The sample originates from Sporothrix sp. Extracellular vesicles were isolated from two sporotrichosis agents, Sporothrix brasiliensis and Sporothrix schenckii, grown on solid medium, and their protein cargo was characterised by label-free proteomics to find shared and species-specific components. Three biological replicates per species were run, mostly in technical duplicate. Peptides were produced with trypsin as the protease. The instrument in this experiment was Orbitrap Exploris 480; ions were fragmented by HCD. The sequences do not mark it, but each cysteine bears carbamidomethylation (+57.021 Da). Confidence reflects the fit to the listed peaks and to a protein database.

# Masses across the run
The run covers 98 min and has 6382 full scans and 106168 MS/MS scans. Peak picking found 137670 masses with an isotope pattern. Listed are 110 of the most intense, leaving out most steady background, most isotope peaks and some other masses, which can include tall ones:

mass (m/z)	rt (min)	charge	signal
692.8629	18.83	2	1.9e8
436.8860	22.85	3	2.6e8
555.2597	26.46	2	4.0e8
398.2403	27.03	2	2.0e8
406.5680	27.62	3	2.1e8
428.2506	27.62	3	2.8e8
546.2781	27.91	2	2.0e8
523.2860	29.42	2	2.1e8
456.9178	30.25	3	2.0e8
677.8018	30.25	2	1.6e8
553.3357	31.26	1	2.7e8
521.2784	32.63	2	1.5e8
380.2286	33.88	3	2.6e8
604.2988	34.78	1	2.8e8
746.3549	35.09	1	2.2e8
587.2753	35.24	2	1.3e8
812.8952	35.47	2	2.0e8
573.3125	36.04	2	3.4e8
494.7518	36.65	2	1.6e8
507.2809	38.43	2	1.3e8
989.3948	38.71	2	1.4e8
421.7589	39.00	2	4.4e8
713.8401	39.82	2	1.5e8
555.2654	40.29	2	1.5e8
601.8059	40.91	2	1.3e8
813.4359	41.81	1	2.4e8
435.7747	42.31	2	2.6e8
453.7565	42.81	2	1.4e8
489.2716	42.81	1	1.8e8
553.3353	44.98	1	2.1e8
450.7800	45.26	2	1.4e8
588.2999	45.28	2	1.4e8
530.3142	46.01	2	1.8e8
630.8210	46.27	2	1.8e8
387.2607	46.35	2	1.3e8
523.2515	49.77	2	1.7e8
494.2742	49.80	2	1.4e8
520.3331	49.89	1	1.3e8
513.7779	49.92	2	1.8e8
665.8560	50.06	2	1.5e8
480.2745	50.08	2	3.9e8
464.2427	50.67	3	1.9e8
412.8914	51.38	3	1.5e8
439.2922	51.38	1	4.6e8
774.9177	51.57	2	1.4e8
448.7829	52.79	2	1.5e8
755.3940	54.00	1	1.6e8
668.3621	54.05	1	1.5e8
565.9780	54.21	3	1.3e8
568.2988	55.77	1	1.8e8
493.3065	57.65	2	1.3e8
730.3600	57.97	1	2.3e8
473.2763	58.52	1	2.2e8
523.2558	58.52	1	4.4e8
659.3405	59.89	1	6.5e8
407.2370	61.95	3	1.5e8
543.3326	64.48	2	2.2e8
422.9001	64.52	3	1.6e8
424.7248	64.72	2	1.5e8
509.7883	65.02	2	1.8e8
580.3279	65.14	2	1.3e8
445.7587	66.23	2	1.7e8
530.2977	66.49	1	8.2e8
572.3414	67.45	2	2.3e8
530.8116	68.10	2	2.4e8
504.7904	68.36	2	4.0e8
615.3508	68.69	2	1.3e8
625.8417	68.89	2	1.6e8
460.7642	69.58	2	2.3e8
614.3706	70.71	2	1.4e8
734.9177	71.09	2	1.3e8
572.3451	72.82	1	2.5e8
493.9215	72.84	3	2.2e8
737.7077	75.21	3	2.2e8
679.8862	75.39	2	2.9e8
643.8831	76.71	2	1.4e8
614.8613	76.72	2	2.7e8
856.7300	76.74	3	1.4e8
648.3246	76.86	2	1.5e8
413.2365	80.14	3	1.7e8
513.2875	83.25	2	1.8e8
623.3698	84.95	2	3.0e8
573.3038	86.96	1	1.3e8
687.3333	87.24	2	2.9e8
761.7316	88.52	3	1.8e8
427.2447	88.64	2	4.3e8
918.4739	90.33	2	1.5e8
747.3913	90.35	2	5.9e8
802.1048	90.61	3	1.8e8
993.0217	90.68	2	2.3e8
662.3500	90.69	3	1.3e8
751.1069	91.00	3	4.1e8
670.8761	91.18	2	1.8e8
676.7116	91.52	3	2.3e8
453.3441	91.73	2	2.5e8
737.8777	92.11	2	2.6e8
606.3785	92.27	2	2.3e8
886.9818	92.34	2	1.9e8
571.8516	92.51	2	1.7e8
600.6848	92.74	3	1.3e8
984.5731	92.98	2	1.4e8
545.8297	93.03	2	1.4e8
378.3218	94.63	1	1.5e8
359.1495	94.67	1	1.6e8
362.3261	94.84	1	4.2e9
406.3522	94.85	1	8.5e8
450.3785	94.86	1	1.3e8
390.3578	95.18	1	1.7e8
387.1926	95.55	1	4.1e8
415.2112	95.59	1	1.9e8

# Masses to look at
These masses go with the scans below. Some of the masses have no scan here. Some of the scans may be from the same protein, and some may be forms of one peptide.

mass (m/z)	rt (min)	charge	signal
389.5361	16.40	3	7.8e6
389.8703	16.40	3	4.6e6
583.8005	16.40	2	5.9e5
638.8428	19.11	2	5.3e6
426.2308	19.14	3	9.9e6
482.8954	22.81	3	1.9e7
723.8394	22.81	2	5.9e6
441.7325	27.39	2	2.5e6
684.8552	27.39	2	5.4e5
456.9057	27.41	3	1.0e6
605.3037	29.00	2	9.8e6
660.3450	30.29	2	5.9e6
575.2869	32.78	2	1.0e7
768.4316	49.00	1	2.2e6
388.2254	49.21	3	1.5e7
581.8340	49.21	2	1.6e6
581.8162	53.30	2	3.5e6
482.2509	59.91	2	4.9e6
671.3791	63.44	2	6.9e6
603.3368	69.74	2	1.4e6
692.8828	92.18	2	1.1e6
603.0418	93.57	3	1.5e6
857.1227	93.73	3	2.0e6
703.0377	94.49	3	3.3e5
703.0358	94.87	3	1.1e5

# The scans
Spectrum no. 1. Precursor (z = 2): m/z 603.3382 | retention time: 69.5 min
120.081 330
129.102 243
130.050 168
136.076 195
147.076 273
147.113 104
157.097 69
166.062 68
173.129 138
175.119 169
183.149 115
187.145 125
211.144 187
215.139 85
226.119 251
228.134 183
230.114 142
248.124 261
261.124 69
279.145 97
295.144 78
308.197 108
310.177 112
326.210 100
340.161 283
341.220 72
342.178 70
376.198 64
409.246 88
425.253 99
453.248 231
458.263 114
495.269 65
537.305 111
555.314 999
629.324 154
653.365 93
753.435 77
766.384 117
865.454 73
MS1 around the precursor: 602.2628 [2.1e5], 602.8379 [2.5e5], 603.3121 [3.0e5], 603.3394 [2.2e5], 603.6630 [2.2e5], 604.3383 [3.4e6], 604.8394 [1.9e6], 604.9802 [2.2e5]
Assignment: (carb)-IALVHPDLER
Match probability: 0.85
From: Eukaryotic translation initiation factor 6 (TIF6, A0ABP0D0Y8, Sporothrix eucalyptigena)
Fragment assignments: {"y1 +R": 175.119, "y5": 629.324, "y6 +H": 766.384, "y7 +V": 865.454, "b1 +(carb)-I": 157.097, "b2 +A": 228.134, "b3 +L": 341.220, "a1": 129.102}

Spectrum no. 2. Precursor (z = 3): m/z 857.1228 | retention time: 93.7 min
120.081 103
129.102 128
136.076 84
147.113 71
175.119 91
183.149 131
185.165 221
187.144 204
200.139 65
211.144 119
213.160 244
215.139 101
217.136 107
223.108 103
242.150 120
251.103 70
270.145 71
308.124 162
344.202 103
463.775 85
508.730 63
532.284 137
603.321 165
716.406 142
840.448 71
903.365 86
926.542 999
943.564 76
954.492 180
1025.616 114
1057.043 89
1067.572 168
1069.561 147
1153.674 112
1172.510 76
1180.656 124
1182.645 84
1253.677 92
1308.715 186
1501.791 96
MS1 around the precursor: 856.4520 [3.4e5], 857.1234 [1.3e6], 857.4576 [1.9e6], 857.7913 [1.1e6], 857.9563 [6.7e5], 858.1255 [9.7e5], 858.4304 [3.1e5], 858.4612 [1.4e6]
Assignment: TSVQDQDELSSLLQVPLVAGSINR
Match probability: 0.90
From: Eukaryotic translation initiation factor 6 (TIF6, A0ABP0D0Y8, Sporothrix eucalyptigena)
Fragment assignments: {"y1 +R": 175.119, "y7": 716.406, "y9 +PL": 926.542, "y9++": 463.775, "y10 +V": 1025.616, "y11 +Q": 1153.674, "b8": 903.365, "b3-H2O": 270.145, "b11-H2O": 1172.510}
Further peaks fit a co-eluting peptide: SYGVGALINATGTLSYK/2 at m/z 857.96, with y1 147.113, b2 251.103, b3 308.124, y8 840.448, y9 954.492, y10 1067.572, y11 1180.656, y13 1308.715

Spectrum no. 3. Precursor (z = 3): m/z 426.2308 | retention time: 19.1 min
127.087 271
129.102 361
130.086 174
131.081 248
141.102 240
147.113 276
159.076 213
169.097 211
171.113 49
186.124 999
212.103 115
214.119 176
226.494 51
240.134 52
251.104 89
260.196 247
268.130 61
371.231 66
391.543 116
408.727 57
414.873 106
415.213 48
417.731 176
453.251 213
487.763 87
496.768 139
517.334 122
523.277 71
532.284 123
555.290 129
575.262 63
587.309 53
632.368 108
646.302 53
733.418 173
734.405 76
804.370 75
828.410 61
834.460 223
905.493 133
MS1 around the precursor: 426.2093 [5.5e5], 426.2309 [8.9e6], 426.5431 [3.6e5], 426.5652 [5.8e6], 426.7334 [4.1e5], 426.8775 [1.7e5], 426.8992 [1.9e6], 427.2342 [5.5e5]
Assignment: NVASATTDKEIK
Match probability: 0.99
From: Protein vip1 (vip1, A0ABP0D157, Sporothrix eucalyptigena)
Fragment assignments: {"y1 +K": 147.113, "y2 +I": 260.196, "y4 +KE": 517.334, "y5 +D": 632.368, "y6 +T": 733.418, "y7 +T": 834.460, "y7++": 417.731, "y8 +A": 905.493, "y8++": 453.251, "y9++ +S": 496.768, "y10++ +A": 532.284, "b2 +NV": 214.119, "y1-H2O": 129.102, "y1-NH3": 130.086, "y3-H2O": 371.231, "y7-H2O++": 408.727, "y9-H2O++": 487.763, "y10-H2O++": 523.277, "b3-NH3": 268.130, "a2": 186.124, "internal AS-CO": 131.081, "internal AS": 159.076, "internal VA": 171.113}

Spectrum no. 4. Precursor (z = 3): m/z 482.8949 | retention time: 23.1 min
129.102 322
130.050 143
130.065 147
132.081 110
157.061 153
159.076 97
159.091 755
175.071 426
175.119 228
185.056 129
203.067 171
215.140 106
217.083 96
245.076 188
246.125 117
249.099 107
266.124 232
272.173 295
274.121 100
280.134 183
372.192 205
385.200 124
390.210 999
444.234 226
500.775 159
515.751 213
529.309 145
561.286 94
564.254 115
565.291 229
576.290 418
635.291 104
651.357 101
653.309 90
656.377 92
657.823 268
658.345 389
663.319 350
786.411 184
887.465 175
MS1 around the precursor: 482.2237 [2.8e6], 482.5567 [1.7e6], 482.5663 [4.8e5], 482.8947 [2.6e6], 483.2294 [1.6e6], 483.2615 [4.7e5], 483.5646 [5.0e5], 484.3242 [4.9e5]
Assignment: DSDELTQEEKPR
Match probability: 0.99
From: Protein vip1 (vip1, A0ABP0D157, Sporothrix eucalyptigena)
Fragment assignments: {"y1 +R": 175.119, "y2 +P": 272.173, "y4 +EK": 529.309, "y5 +E": 658.345, "y6 +Q": 786.411, "y7 +T": 887.465, "y7++": 444.234, "y8++ +L": 500.775, "y9++ +E": 565.291, "b2 +DS": 203.067, "y6-NH3++": 385.200, "b2-H2O": 185.056, "a2": 175.071}

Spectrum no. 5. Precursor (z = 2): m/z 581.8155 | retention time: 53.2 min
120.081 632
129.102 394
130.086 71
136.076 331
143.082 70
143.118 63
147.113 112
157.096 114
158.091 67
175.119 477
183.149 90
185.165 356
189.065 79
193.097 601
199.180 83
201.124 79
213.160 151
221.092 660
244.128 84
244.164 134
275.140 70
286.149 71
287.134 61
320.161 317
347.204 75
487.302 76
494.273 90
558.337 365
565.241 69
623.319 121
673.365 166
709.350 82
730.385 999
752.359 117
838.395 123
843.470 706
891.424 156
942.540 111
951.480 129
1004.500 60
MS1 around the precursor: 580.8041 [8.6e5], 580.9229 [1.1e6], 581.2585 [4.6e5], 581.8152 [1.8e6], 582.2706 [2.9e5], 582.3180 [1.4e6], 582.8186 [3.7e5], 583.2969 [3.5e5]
Assignment: GYVIGDAALQR
Match probability: 0.99
From: Protein vip1 (vip1, A0ABP0D157, Sporothrix eucalyptigena)
Fragment assignments: {"y1 +R": 175.119, "y4 +ALQ": 487.302, "y5 +A": 558.337, "y6 +D": 673.365, "y7 +G": 730.385, "y8 +I": 843.470, "y9 +V": 942.540, "b2 +GY": 221.092, "b3 +V": 320.161, "y1-NH3": 158.091, "y2-NH3": 286.149, "a2": 193.097, "internal AA": 143.082, "internal VI-CO": 185.165, "internal VI": 213.160, "immonium Y": 136.076}

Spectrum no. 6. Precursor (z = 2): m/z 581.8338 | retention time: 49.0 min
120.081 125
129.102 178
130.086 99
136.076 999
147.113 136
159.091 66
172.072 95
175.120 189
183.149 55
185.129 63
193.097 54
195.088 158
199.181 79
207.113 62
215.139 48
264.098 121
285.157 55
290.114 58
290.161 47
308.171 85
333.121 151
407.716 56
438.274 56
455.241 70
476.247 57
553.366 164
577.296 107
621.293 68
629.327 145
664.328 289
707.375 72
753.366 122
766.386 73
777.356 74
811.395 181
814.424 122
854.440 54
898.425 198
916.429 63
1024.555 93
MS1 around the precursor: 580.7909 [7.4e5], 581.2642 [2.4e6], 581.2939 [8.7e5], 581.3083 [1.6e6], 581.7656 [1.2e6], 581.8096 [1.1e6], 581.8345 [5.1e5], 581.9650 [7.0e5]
Compared with scan 1, the neutral mass is about 43.01 Da lighter. Recurring here: that scan's y1, y5 and y6. Moved by the same mass: that scan's b2 to 185.129.
Assignment: IALVHPDLER
Match probability: 0.90
From: Eukaryotic translation initiation factor 6 (TIF6, A0ABP0D0Y8, Sporothrix eucalyptigena)
Fragment assignments: {"y1 +R": 175.120, "y5": 629.327, "y6 +H": 766.386, "b2 +IA": 185.129}
Further peaks fit a co-eluting peptide: HGIFPSNYVK/2 at m/z 581.31, with y1 147.113, b2 195.088, b3 308.171, b4 455.241, y6 707.375, b7 753.366, y7 854.440, b8 916.429

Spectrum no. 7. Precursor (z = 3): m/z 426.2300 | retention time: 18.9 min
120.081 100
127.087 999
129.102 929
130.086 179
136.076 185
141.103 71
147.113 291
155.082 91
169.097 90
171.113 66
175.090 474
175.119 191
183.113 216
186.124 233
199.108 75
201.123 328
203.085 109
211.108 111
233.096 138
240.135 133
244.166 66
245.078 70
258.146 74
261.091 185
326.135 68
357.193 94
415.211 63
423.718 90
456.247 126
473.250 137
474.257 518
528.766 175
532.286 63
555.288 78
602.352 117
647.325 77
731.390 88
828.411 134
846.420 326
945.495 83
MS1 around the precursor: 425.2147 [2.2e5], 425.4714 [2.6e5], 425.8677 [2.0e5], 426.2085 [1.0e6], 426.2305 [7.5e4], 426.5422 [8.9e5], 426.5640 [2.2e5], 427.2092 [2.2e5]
Assignment: NVASATTDKEIK
Match probability: 0.60
From: Protein vip1 (vip1, A0ABP0D157, Sporothrix eucalyptigena), if the peptide is right
Fragment assignments: {"y1 +K": 147.113, "y10++": 532.286, "y1-H2O": 129.102, "y1-NH3": 130.086, "a2": 186.124}

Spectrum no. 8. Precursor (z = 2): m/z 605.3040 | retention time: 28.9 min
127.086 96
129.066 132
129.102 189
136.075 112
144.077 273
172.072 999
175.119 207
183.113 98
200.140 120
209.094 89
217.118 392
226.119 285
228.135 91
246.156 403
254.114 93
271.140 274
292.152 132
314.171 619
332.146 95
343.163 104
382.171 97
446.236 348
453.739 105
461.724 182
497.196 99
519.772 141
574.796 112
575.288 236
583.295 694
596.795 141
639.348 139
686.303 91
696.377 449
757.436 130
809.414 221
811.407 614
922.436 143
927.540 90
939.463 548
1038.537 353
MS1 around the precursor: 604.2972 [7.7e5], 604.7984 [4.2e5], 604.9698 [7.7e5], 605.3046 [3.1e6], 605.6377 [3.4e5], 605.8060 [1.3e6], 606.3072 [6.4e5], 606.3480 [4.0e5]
Assignment: (carb)-QVQDIHAEAR
Match probability: 0.65
From: Protein vip1 (vip1, A0ABP0D157, Sporothrix eucalyptigena), if the peptide is right
Fragment assignments: {"y1 +R": 175.119, "y2 +A": 246.156, "y4 +AE": 446.236, "y5 +H": 583.295, "y5++": 292.152, "y6 +I": 696.377, "y7 +D": 811.407, "y8 +Q": 939.463, "y9 +V": 1038.537, "y9++": 519.772, "b1 +(carb)-Q": 172.072, "b2 +V": 271.140, "y8-NH3": 922.436, "y8-NH3++": 461.724, "b2-NH3": 254.114, "b3-NH3": 382.171, "b4-NH3": 497.196, "a1": 144.077, "parent-NH3++": 596.795, "internal VQ-CO": 200.140, "internal VQ": 228.135, "internal VQD": 343.163}

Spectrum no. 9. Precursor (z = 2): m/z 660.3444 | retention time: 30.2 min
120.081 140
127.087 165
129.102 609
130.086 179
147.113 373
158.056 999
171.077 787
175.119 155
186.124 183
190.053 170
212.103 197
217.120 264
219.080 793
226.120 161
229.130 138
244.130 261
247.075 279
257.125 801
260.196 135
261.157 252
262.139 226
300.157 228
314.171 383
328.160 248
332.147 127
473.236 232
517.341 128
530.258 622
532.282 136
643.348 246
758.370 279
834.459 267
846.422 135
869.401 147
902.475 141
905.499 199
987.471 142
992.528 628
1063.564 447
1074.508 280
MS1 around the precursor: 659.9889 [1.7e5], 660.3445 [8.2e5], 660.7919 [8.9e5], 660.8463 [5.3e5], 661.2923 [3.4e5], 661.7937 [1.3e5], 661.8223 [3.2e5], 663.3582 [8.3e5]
Compared with scan 3, this peptide measures about 43.00 Da heavier. Recurring here: scan 3's y1, y2, y7, y8 and y10++. Shifted by that mass: that scan's b2 to 257.125.
Assignment: (carb)-NVASATTDKEIK
Match probability: 0.85
From: Protein vip1 (vip1, A0ABP0D157, Sporothrix eucalyptigena)
Fragment assignments: {"y1 +K": 147.113, "y2 +I": 260.196, "y7": 834.459, "y8 +A": 905.499, "y9 +S": 992.528, "y10 +A": 1063.564, "y10++": 532.282, "b1 +(carb)-N": 158.056, "b2 +V": 257.125, "b3 +A": 328.160, "y1-H2O": 129.102, "y1-NH3": 130.086, "a2": 229.130}

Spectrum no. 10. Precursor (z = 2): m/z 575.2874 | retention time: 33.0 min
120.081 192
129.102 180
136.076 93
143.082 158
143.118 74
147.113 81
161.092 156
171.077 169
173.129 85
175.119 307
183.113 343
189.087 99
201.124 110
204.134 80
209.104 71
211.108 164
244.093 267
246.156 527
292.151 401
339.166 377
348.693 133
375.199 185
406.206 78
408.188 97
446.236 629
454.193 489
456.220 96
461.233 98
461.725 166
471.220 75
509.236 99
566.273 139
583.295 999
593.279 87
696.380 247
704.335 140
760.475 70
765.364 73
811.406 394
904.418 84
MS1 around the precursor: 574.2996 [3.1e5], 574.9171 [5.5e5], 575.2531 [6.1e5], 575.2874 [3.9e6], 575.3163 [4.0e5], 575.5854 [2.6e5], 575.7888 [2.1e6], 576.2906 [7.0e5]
Assignment: (pyro)-QVQDIHAEAR
Match probability: 0.99
From: Protein vip1 (vip1, A0ABP0D157, Sporothrix eucalyptigena)
Fragment assignments: {"y1 +R": 175.119, "y2 +A": 246.156, "y3 +E": 375.199, "y4 +A": 446.236, "y5 +H": 583.295, "y5++": 292.151, "y6 +I": 696.380, "y6++": 348.693, "y7 +D": 811.406, "y7++": 406.206, "b2 +(pyro)-QV": 211.108, "b3 +Q": 339.166, "b4 +D": 454.193, "b6 +IH": 704.335, "b8 +AE": 904.418, "y8-H2O++": 461.233, "y8-NH3++": 461.725, "a2": 183.113, "internal HA": 209.104, "internal QD": 244.093}

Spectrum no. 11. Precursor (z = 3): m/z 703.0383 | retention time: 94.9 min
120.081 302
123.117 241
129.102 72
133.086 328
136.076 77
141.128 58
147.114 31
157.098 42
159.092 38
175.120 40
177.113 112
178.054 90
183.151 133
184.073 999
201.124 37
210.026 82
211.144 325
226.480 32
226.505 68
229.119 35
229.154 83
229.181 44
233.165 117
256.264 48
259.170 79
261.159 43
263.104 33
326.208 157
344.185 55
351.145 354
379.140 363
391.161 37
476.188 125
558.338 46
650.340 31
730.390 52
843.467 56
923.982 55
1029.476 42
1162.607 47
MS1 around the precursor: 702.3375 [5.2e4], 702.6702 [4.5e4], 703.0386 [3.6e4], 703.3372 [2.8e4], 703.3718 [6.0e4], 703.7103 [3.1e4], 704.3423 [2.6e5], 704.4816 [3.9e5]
Relative to scan 5, this peptide measures about 944.48 Da heavier. Recurring here: that scan's y1, y5, y7 and y8.
Assignment: IFAEYLAHGYVIGDAALQR
Match probability: 0.90
From: Protein vip1 (vip1, A0ABP0D157, Sporothrix eucalyptigena)
Fragment assignments: {"y1 +R": 175.120, "y5": 558.338, "y7 +GD": 730.390, "y8 +I": 843.467, "y11 +GYV": 1162.607, "y12++ +H": 650.340, "y17++": 923.982, "b2 +IF": 261.159, "a2": 233.165, "immonium F": 120.081, "immonium Y": 136.076}

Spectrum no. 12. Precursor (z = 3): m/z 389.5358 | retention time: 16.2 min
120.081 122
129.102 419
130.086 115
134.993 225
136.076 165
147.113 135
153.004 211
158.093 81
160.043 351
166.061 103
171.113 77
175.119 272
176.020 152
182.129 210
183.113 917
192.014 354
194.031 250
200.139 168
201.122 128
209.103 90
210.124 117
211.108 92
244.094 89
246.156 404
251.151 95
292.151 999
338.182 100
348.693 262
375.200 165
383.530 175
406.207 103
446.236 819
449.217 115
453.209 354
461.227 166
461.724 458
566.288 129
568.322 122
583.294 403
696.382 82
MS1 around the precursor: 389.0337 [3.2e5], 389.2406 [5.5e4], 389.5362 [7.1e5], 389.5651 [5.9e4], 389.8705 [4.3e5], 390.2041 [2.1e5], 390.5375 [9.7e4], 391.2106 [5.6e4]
Compared with scan 10, this peptide measures about 17.03 Da heavier. The peaks in common include scan 10's y2, y3, y4, y5, y5++, y6, y6++ and y7++.
Assignment: QVQDIHAEAR
Match probability: 0.99
From: Protein vip1 (vip1, A0ABP0D157, Sporothrix eucalyptigena)
Fragment assignments: {"y1 +R": 175.119, "y2 +A": 246.156, "y3 +E": 375.200, "y4 +A": 446.236, "y5 +H": 583.294, "y5++": 292.151, "y6 +I": 696.382, "y6++": 348.693, "y7++ +D": 406.207, "b8++": 461.227, "y1-NH3": 158.093, "y8-NH3++": 461.724, "b2-H2O": 210.124, "b2-NH3": 211.108, "b3-H2O": 338.182, "b4-H2O": 453.209, "b5-H2O": 566.288, "a2": 200.139, "parent-H2O+++": 383.530, "internal HA": 209.103, "internal QD": 244.094, "internal IH": 251.151}

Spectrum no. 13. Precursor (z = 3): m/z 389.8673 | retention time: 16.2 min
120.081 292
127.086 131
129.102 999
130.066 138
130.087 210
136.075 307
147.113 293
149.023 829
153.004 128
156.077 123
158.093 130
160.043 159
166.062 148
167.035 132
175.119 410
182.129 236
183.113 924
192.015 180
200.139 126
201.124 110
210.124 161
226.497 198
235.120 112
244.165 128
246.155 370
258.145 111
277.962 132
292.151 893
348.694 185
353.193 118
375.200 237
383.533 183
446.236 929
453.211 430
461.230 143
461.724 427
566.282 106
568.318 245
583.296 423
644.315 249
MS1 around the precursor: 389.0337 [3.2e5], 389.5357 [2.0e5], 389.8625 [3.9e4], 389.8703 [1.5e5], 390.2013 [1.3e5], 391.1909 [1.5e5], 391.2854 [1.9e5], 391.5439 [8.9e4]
Assignment: QVQDIHAEAR at M+1
Match probability: 0.85
From: Protein vip1 (vip1, A0ABP0D157, Sporothrix eucalyptigena)
Fragment assignments: {"y1 +R": 175.119, "y2 +A": 246.155, "y3 +E": 375.200, "y4 +A": 446.236, "y5 +H": 583.296, "y5++": 292.151, "y6++ +I": 348.694, "b8++": 461.230, "y1-NH3": 158.093, "y8-NH3++": 461.724, "b2-H2O": 210.124, "b4-H2O": 453.211, "a2": 200.139, "parent-H2O+++": 383.533}

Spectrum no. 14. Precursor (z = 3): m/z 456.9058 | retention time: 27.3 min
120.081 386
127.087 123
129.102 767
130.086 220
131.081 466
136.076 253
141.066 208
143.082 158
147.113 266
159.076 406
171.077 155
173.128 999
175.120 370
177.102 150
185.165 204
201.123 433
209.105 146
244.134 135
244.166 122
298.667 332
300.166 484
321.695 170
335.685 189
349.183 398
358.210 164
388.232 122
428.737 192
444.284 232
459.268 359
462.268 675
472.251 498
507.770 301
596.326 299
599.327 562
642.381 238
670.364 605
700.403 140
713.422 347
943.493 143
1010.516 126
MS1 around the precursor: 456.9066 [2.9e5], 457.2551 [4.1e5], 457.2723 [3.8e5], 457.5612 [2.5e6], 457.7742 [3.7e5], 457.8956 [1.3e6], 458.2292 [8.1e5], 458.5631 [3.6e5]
Assignment: SATVTFEKDTAAK
Match probability: 0.90
From: Protein vip1 (vip1, A0ABP0D157, Sporothrix eucalyptigena)
Fragment assignments: {"y1 +K": 147.113, "y9": 1010.516, "b2 +SA": 159.076, "y1-H2O": 129.102, "y1-NH3": 130.086, "y2-NH3": 201.123, "b2-H2O": 141.066, "a2": 131.081, "immonium F": 120.081}

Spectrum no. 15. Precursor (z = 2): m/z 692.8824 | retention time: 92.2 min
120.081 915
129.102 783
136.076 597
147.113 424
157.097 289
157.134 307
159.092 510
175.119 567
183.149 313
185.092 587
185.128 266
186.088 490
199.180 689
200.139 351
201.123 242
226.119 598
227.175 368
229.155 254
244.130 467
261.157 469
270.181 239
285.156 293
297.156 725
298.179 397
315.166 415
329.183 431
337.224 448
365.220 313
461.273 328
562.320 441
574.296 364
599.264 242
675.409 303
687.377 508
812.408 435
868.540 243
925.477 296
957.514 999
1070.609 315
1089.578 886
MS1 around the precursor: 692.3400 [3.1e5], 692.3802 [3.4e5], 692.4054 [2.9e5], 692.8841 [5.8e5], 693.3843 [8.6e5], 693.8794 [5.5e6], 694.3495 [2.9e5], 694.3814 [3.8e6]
Assignment: (carb)-LSALGNVIVANDR
Match probability: 0.90
From: Eukaryotic translation initiation factor 6 (TIF6, A0ABP0D0Y8, Sporothrix eucalyptigena)
Fragment assignments: {"y1 +R": 175.119, "y5": 574.296, "y6 +I": 687.377, "y9 +GNV": 957.514, "y10 +L": 1070.609, "b1 +(carb)-L": 157.097, "b2 +S": 244.130, "b3 +A": 315.166, "y11-H2O++": 562.320, "b2-H2O": 226.119, "b3-H2O": 297.156, "a1": 129.102, "internal LGN": 285.156, "internal SALG": 329.183}

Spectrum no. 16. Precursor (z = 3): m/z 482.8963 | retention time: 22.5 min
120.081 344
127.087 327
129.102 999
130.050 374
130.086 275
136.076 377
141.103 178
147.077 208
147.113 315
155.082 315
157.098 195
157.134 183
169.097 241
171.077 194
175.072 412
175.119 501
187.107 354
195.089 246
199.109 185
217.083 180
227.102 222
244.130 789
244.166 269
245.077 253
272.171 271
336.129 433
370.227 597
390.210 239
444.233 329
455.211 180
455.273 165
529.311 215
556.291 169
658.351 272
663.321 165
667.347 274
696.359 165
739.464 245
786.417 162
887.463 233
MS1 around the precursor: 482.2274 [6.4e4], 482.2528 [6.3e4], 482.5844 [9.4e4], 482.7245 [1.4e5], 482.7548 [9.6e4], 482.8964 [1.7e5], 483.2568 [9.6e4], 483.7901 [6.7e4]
The same precursor as scan 4. Recurring here: scan 4's y1, y2, y4, y5, y6, y7 and y7++.
Assignment: DSDELTQEEKPR
Match probability: 0.99
From: Protein vip1 (vip1, A0ABP0D157, Sporothrix eucalyptigena)
Fragment assignments: {"y1 +R": 175.119, "y2 +P": 272.171, "y4 +EK": 529.311, "y5 +E": 658.351, "y6 +Q": 786.417, "y7 +T": 887.463, "y7++": 444.233, "y9-H2O++": 556.291, "a2": 175.072}

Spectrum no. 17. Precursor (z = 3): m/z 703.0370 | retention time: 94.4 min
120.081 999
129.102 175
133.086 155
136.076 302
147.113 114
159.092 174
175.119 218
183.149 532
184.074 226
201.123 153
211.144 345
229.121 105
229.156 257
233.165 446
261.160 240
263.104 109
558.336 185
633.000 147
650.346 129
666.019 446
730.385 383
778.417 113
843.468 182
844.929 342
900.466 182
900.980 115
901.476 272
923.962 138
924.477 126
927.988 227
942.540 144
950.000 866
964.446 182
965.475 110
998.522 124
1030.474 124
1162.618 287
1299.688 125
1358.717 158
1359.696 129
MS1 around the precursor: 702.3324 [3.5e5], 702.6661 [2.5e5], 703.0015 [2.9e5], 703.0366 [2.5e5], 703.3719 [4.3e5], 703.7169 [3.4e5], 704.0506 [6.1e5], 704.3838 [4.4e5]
Same precursor as scan 11. Recurring here: that scan's b2, y1, y5, y7, y8, y11 and y12++.
Assignment: IFAEYLAHGYVIGDAALQR
Match probability: 0.90
From: Protein vip1 (vip1, A0ABP0D157, Sporothrix eucalyptigena)
Fragment assignments: {"y1 +R": 175.119, "y5": 558.336, "y7 +GD": 730.385, "y8 +I": 843.468, "y9 +V": 942.540, "y11 +GY": 1162.618, "y12 +H": 1299.688, "y12++": 650.346, "b2 +IF": 261.160, "b12-H2O": 1359.696, "a2": 233.165, "immonium F": 120.081, "immonium Y": 136.076}

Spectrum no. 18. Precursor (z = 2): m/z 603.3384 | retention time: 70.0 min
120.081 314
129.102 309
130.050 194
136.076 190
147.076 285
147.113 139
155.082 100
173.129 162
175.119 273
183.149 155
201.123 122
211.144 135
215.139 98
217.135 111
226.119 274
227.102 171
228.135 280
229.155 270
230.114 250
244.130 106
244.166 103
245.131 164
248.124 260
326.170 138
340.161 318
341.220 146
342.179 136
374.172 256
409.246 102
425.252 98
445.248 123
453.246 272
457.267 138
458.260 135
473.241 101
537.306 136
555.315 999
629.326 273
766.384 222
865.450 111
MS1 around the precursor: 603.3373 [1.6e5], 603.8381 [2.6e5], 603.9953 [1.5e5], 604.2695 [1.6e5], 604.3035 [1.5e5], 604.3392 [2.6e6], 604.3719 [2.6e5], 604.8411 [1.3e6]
The same precursor as scan 1. Recurring here: that scan's b2, b3, y1, y5, y6 and y7.
Assignment: (carb)-IALVHPDLER
Match probability: 0.85
From: Eukaryotic translation initiation factor 6 (TIF6, A0ABP0D0Y8, Sporothrix eucalyptigena)
Fragment assignments: {"y1 +R": 175.119, "y5": 629.326, "y6 +H": 766.384, "y7 +V": 865.450, "b2 +(carb)-IA": 228.135, "b3 +L": 341.220, "a1": 129.102}

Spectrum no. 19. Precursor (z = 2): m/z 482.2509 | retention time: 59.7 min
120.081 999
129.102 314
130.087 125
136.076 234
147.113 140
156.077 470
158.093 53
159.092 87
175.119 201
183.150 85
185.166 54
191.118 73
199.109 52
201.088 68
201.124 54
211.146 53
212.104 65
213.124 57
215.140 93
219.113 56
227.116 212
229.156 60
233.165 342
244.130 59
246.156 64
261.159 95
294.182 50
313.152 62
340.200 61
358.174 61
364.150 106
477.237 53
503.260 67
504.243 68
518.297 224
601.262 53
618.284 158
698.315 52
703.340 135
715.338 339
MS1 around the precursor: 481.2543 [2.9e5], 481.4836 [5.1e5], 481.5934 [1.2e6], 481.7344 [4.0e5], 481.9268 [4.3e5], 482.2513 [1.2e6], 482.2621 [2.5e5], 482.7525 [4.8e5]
Assignment: IFAEYLAH
Match probability: 0.99
From: Protein vip1 (vip1, A0ABP0D157, Sporothrix eucalyptigena)
Fragment assignments: {"y1 +H": 156.077, "y2 +A": 227.116, "y3 +L": 340.200, "y4 +Y": 503.260, "y6 +AE": 703.340, "b2 +IF": 261.159, "a2": 233.165, "internal FA-CO": 191.118, "internal AE": 201.088, "internal FA": 219.113, "internal AEY": 364.150, "internal AEYL": 477.237, "immonium F": 120.081, "immonium Y": 136.076}

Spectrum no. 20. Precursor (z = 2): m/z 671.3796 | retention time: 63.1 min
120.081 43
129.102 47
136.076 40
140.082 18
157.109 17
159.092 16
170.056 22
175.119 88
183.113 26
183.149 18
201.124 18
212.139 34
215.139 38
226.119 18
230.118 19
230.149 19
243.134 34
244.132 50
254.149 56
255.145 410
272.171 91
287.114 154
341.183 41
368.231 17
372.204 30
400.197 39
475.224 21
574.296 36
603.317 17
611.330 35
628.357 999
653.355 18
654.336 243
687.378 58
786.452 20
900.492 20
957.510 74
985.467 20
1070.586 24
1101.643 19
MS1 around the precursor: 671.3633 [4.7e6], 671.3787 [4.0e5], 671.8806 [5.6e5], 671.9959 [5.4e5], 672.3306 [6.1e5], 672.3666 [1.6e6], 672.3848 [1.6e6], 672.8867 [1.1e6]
Compared with scan 15, this peptide measures about 43.01 Da lighter. The peaks in common include scan 15's y1, y5, y6, y9 and y10. Moved by the same mass: scan 15's b2 to 201.124.
Assignment: LSALGNVIVANDR
Match probability: 0.90
From: Eukaryotic translation initiation factor 6 (TIF6, A0ABP0D0Y8, Sporothrix eucalyptigena)
Fragment assignments: {"y1 +R": 175.119, "y4 +AND": 475.224, "y5 +V": 574.296, "y6 +I": 687.378, "y7 +V": 786.452, "y8 +N": 900.492, "y9 +G": 957.510, "y10 +L": 1070.586, "b2 +LS": 201.124, "y1-H2O": 157.109, "b2-H2O": 183.113, "b3-H2O": 254.149}

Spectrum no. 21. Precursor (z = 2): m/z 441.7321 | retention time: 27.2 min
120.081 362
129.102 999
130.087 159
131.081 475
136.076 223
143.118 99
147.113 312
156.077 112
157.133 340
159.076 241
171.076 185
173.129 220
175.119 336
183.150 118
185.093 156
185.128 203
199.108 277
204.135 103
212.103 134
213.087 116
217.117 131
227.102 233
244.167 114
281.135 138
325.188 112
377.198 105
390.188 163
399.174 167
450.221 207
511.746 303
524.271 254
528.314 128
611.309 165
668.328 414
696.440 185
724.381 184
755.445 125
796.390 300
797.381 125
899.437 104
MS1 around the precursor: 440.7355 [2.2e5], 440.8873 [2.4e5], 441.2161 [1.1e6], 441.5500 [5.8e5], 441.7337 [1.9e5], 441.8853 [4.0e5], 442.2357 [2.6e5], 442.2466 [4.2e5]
Against scan 14, this peptide measures about 486.25 Da lighter. Recurring here: that scan's b2 and y1. Shifted by that mass: scan 14's y9 to 524.271 (y4 here).
Assignment: SATVTFEK
Match probability: 0.90
From: Protein vip1 (vip1, A0ABP0D157, Sporothrix eucalyptigena)
Fragment assignments: {"y1 +K": 147.113, "y4 +TFE": 524.271, "y6 +TV": 724.381, "b2 +SA": 159.076, "y1-H2O": 129.102, "y1-NH3": 130.087, "a2": 131.081, "immonium F": 120.081}

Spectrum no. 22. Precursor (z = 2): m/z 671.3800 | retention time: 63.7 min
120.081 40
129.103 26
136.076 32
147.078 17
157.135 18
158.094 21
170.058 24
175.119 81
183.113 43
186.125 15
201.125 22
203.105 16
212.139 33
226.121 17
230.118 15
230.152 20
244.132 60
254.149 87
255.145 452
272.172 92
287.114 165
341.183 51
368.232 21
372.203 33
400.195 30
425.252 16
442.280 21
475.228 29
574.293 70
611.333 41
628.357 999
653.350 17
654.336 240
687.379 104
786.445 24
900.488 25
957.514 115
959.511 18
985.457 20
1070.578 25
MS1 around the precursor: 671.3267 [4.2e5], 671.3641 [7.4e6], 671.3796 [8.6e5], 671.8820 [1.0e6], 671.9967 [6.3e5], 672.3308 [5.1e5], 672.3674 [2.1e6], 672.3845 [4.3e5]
Same precursor as scan 20. Shared peaks include scan 20's b2, y1, y4, y5, y6, y7, y8 and y9.
Assignment: LSALGNVIVANDR
Match probability: 0.99
From: Eukaryotic translation initiation factor 6 (TIF6, A0ABP0D0Y8, Sporothrix eucalyptigena)
Fragment assignments: {"y1 +R": 175.119, "y4 +AND": 475.228, "y5 +V": 574.293, "y6 +I": 687.379, "y7 +V": 786.445, "y8 +N": 900.488, "y9 +G": 957.514, "b2 +LS": 201.125, "y1-NH3": 158.094, "b2-H2O": 183.113, "b3-H2O": 254.149}

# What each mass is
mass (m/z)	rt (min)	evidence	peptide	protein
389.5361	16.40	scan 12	QVQDIHAEAR	vip1
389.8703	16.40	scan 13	QVQDIHAEAR at M+1	vip1
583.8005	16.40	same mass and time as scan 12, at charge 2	QVQDIHAEAR	vip1
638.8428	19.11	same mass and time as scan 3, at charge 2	NVASATTDKEIK	vip1
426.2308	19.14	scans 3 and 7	NVASATTDKEIK	vip1
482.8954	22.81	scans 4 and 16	DSDELTQEEKPR	vip1
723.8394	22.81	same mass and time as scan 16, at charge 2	DSDELTQEEKPR	vip1
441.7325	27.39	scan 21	SATVTFEK	vip1
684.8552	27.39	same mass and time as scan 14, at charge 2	SATVTFEKDTAAK	vip1
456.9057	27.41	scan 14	SATVTFEKDTAAK	vip1
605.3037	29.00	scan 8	(carb)-QVQDIHAEAR (uncertain)	vip1, if the peptide is right
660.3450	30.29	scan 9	(carb)-NVASATTDKEIK	vip1
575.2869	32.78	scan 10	(pyro)-QVQDIHAEAR	vip1
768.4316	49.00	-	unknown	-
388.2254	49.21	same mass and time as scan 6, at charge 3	IALVHPDLER	TIF6
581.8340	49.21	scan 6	IALVHPDLER	TIF6
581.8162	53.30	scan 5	GYVIGDAALQR	vip1
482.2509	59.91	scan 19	IFAEYLAH	vip1
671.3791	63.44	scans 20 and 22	LSALGNVIVANDR	TIF6
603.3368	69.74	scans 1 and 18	(carb)-IALVHPDLER	TIF6
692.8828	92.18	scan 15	(carb)-LSALGNVIVANDR	TIF6
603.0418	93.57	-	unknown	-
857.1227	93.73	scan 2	TSVQDQDELSSLLQVPLVAGSINR	TIF6
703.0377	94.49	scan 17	IFAEYLAHGYVIGDAALQR	vip1
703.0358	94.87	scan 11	IFAEYLAHGYVIGDAALQR	vip1

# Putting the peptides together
- Scans 1, 2, 6, 15, 18, 20 and 22: 3 peptides of Eukaryotic translation initiation factor 6 (TIF6, A0ABP0D0Y8, Sporothrix eucalyptigena). These scans cover residues 101-123 and 165-188 of its 246 residues.
- Scans 3, 4, 5, 9, 10, 11, 12, 13, 14, 16, 17, 19 and 21: 8 peptides of Protein vip1 (vip1, A0ABP0D157, Sporothrix eucalyptigena). These scans cover residues 11-22, 44-56, 92-103, 106-124 and 201-210 of its 294 residues. Scans 7 and 8 may belong here too.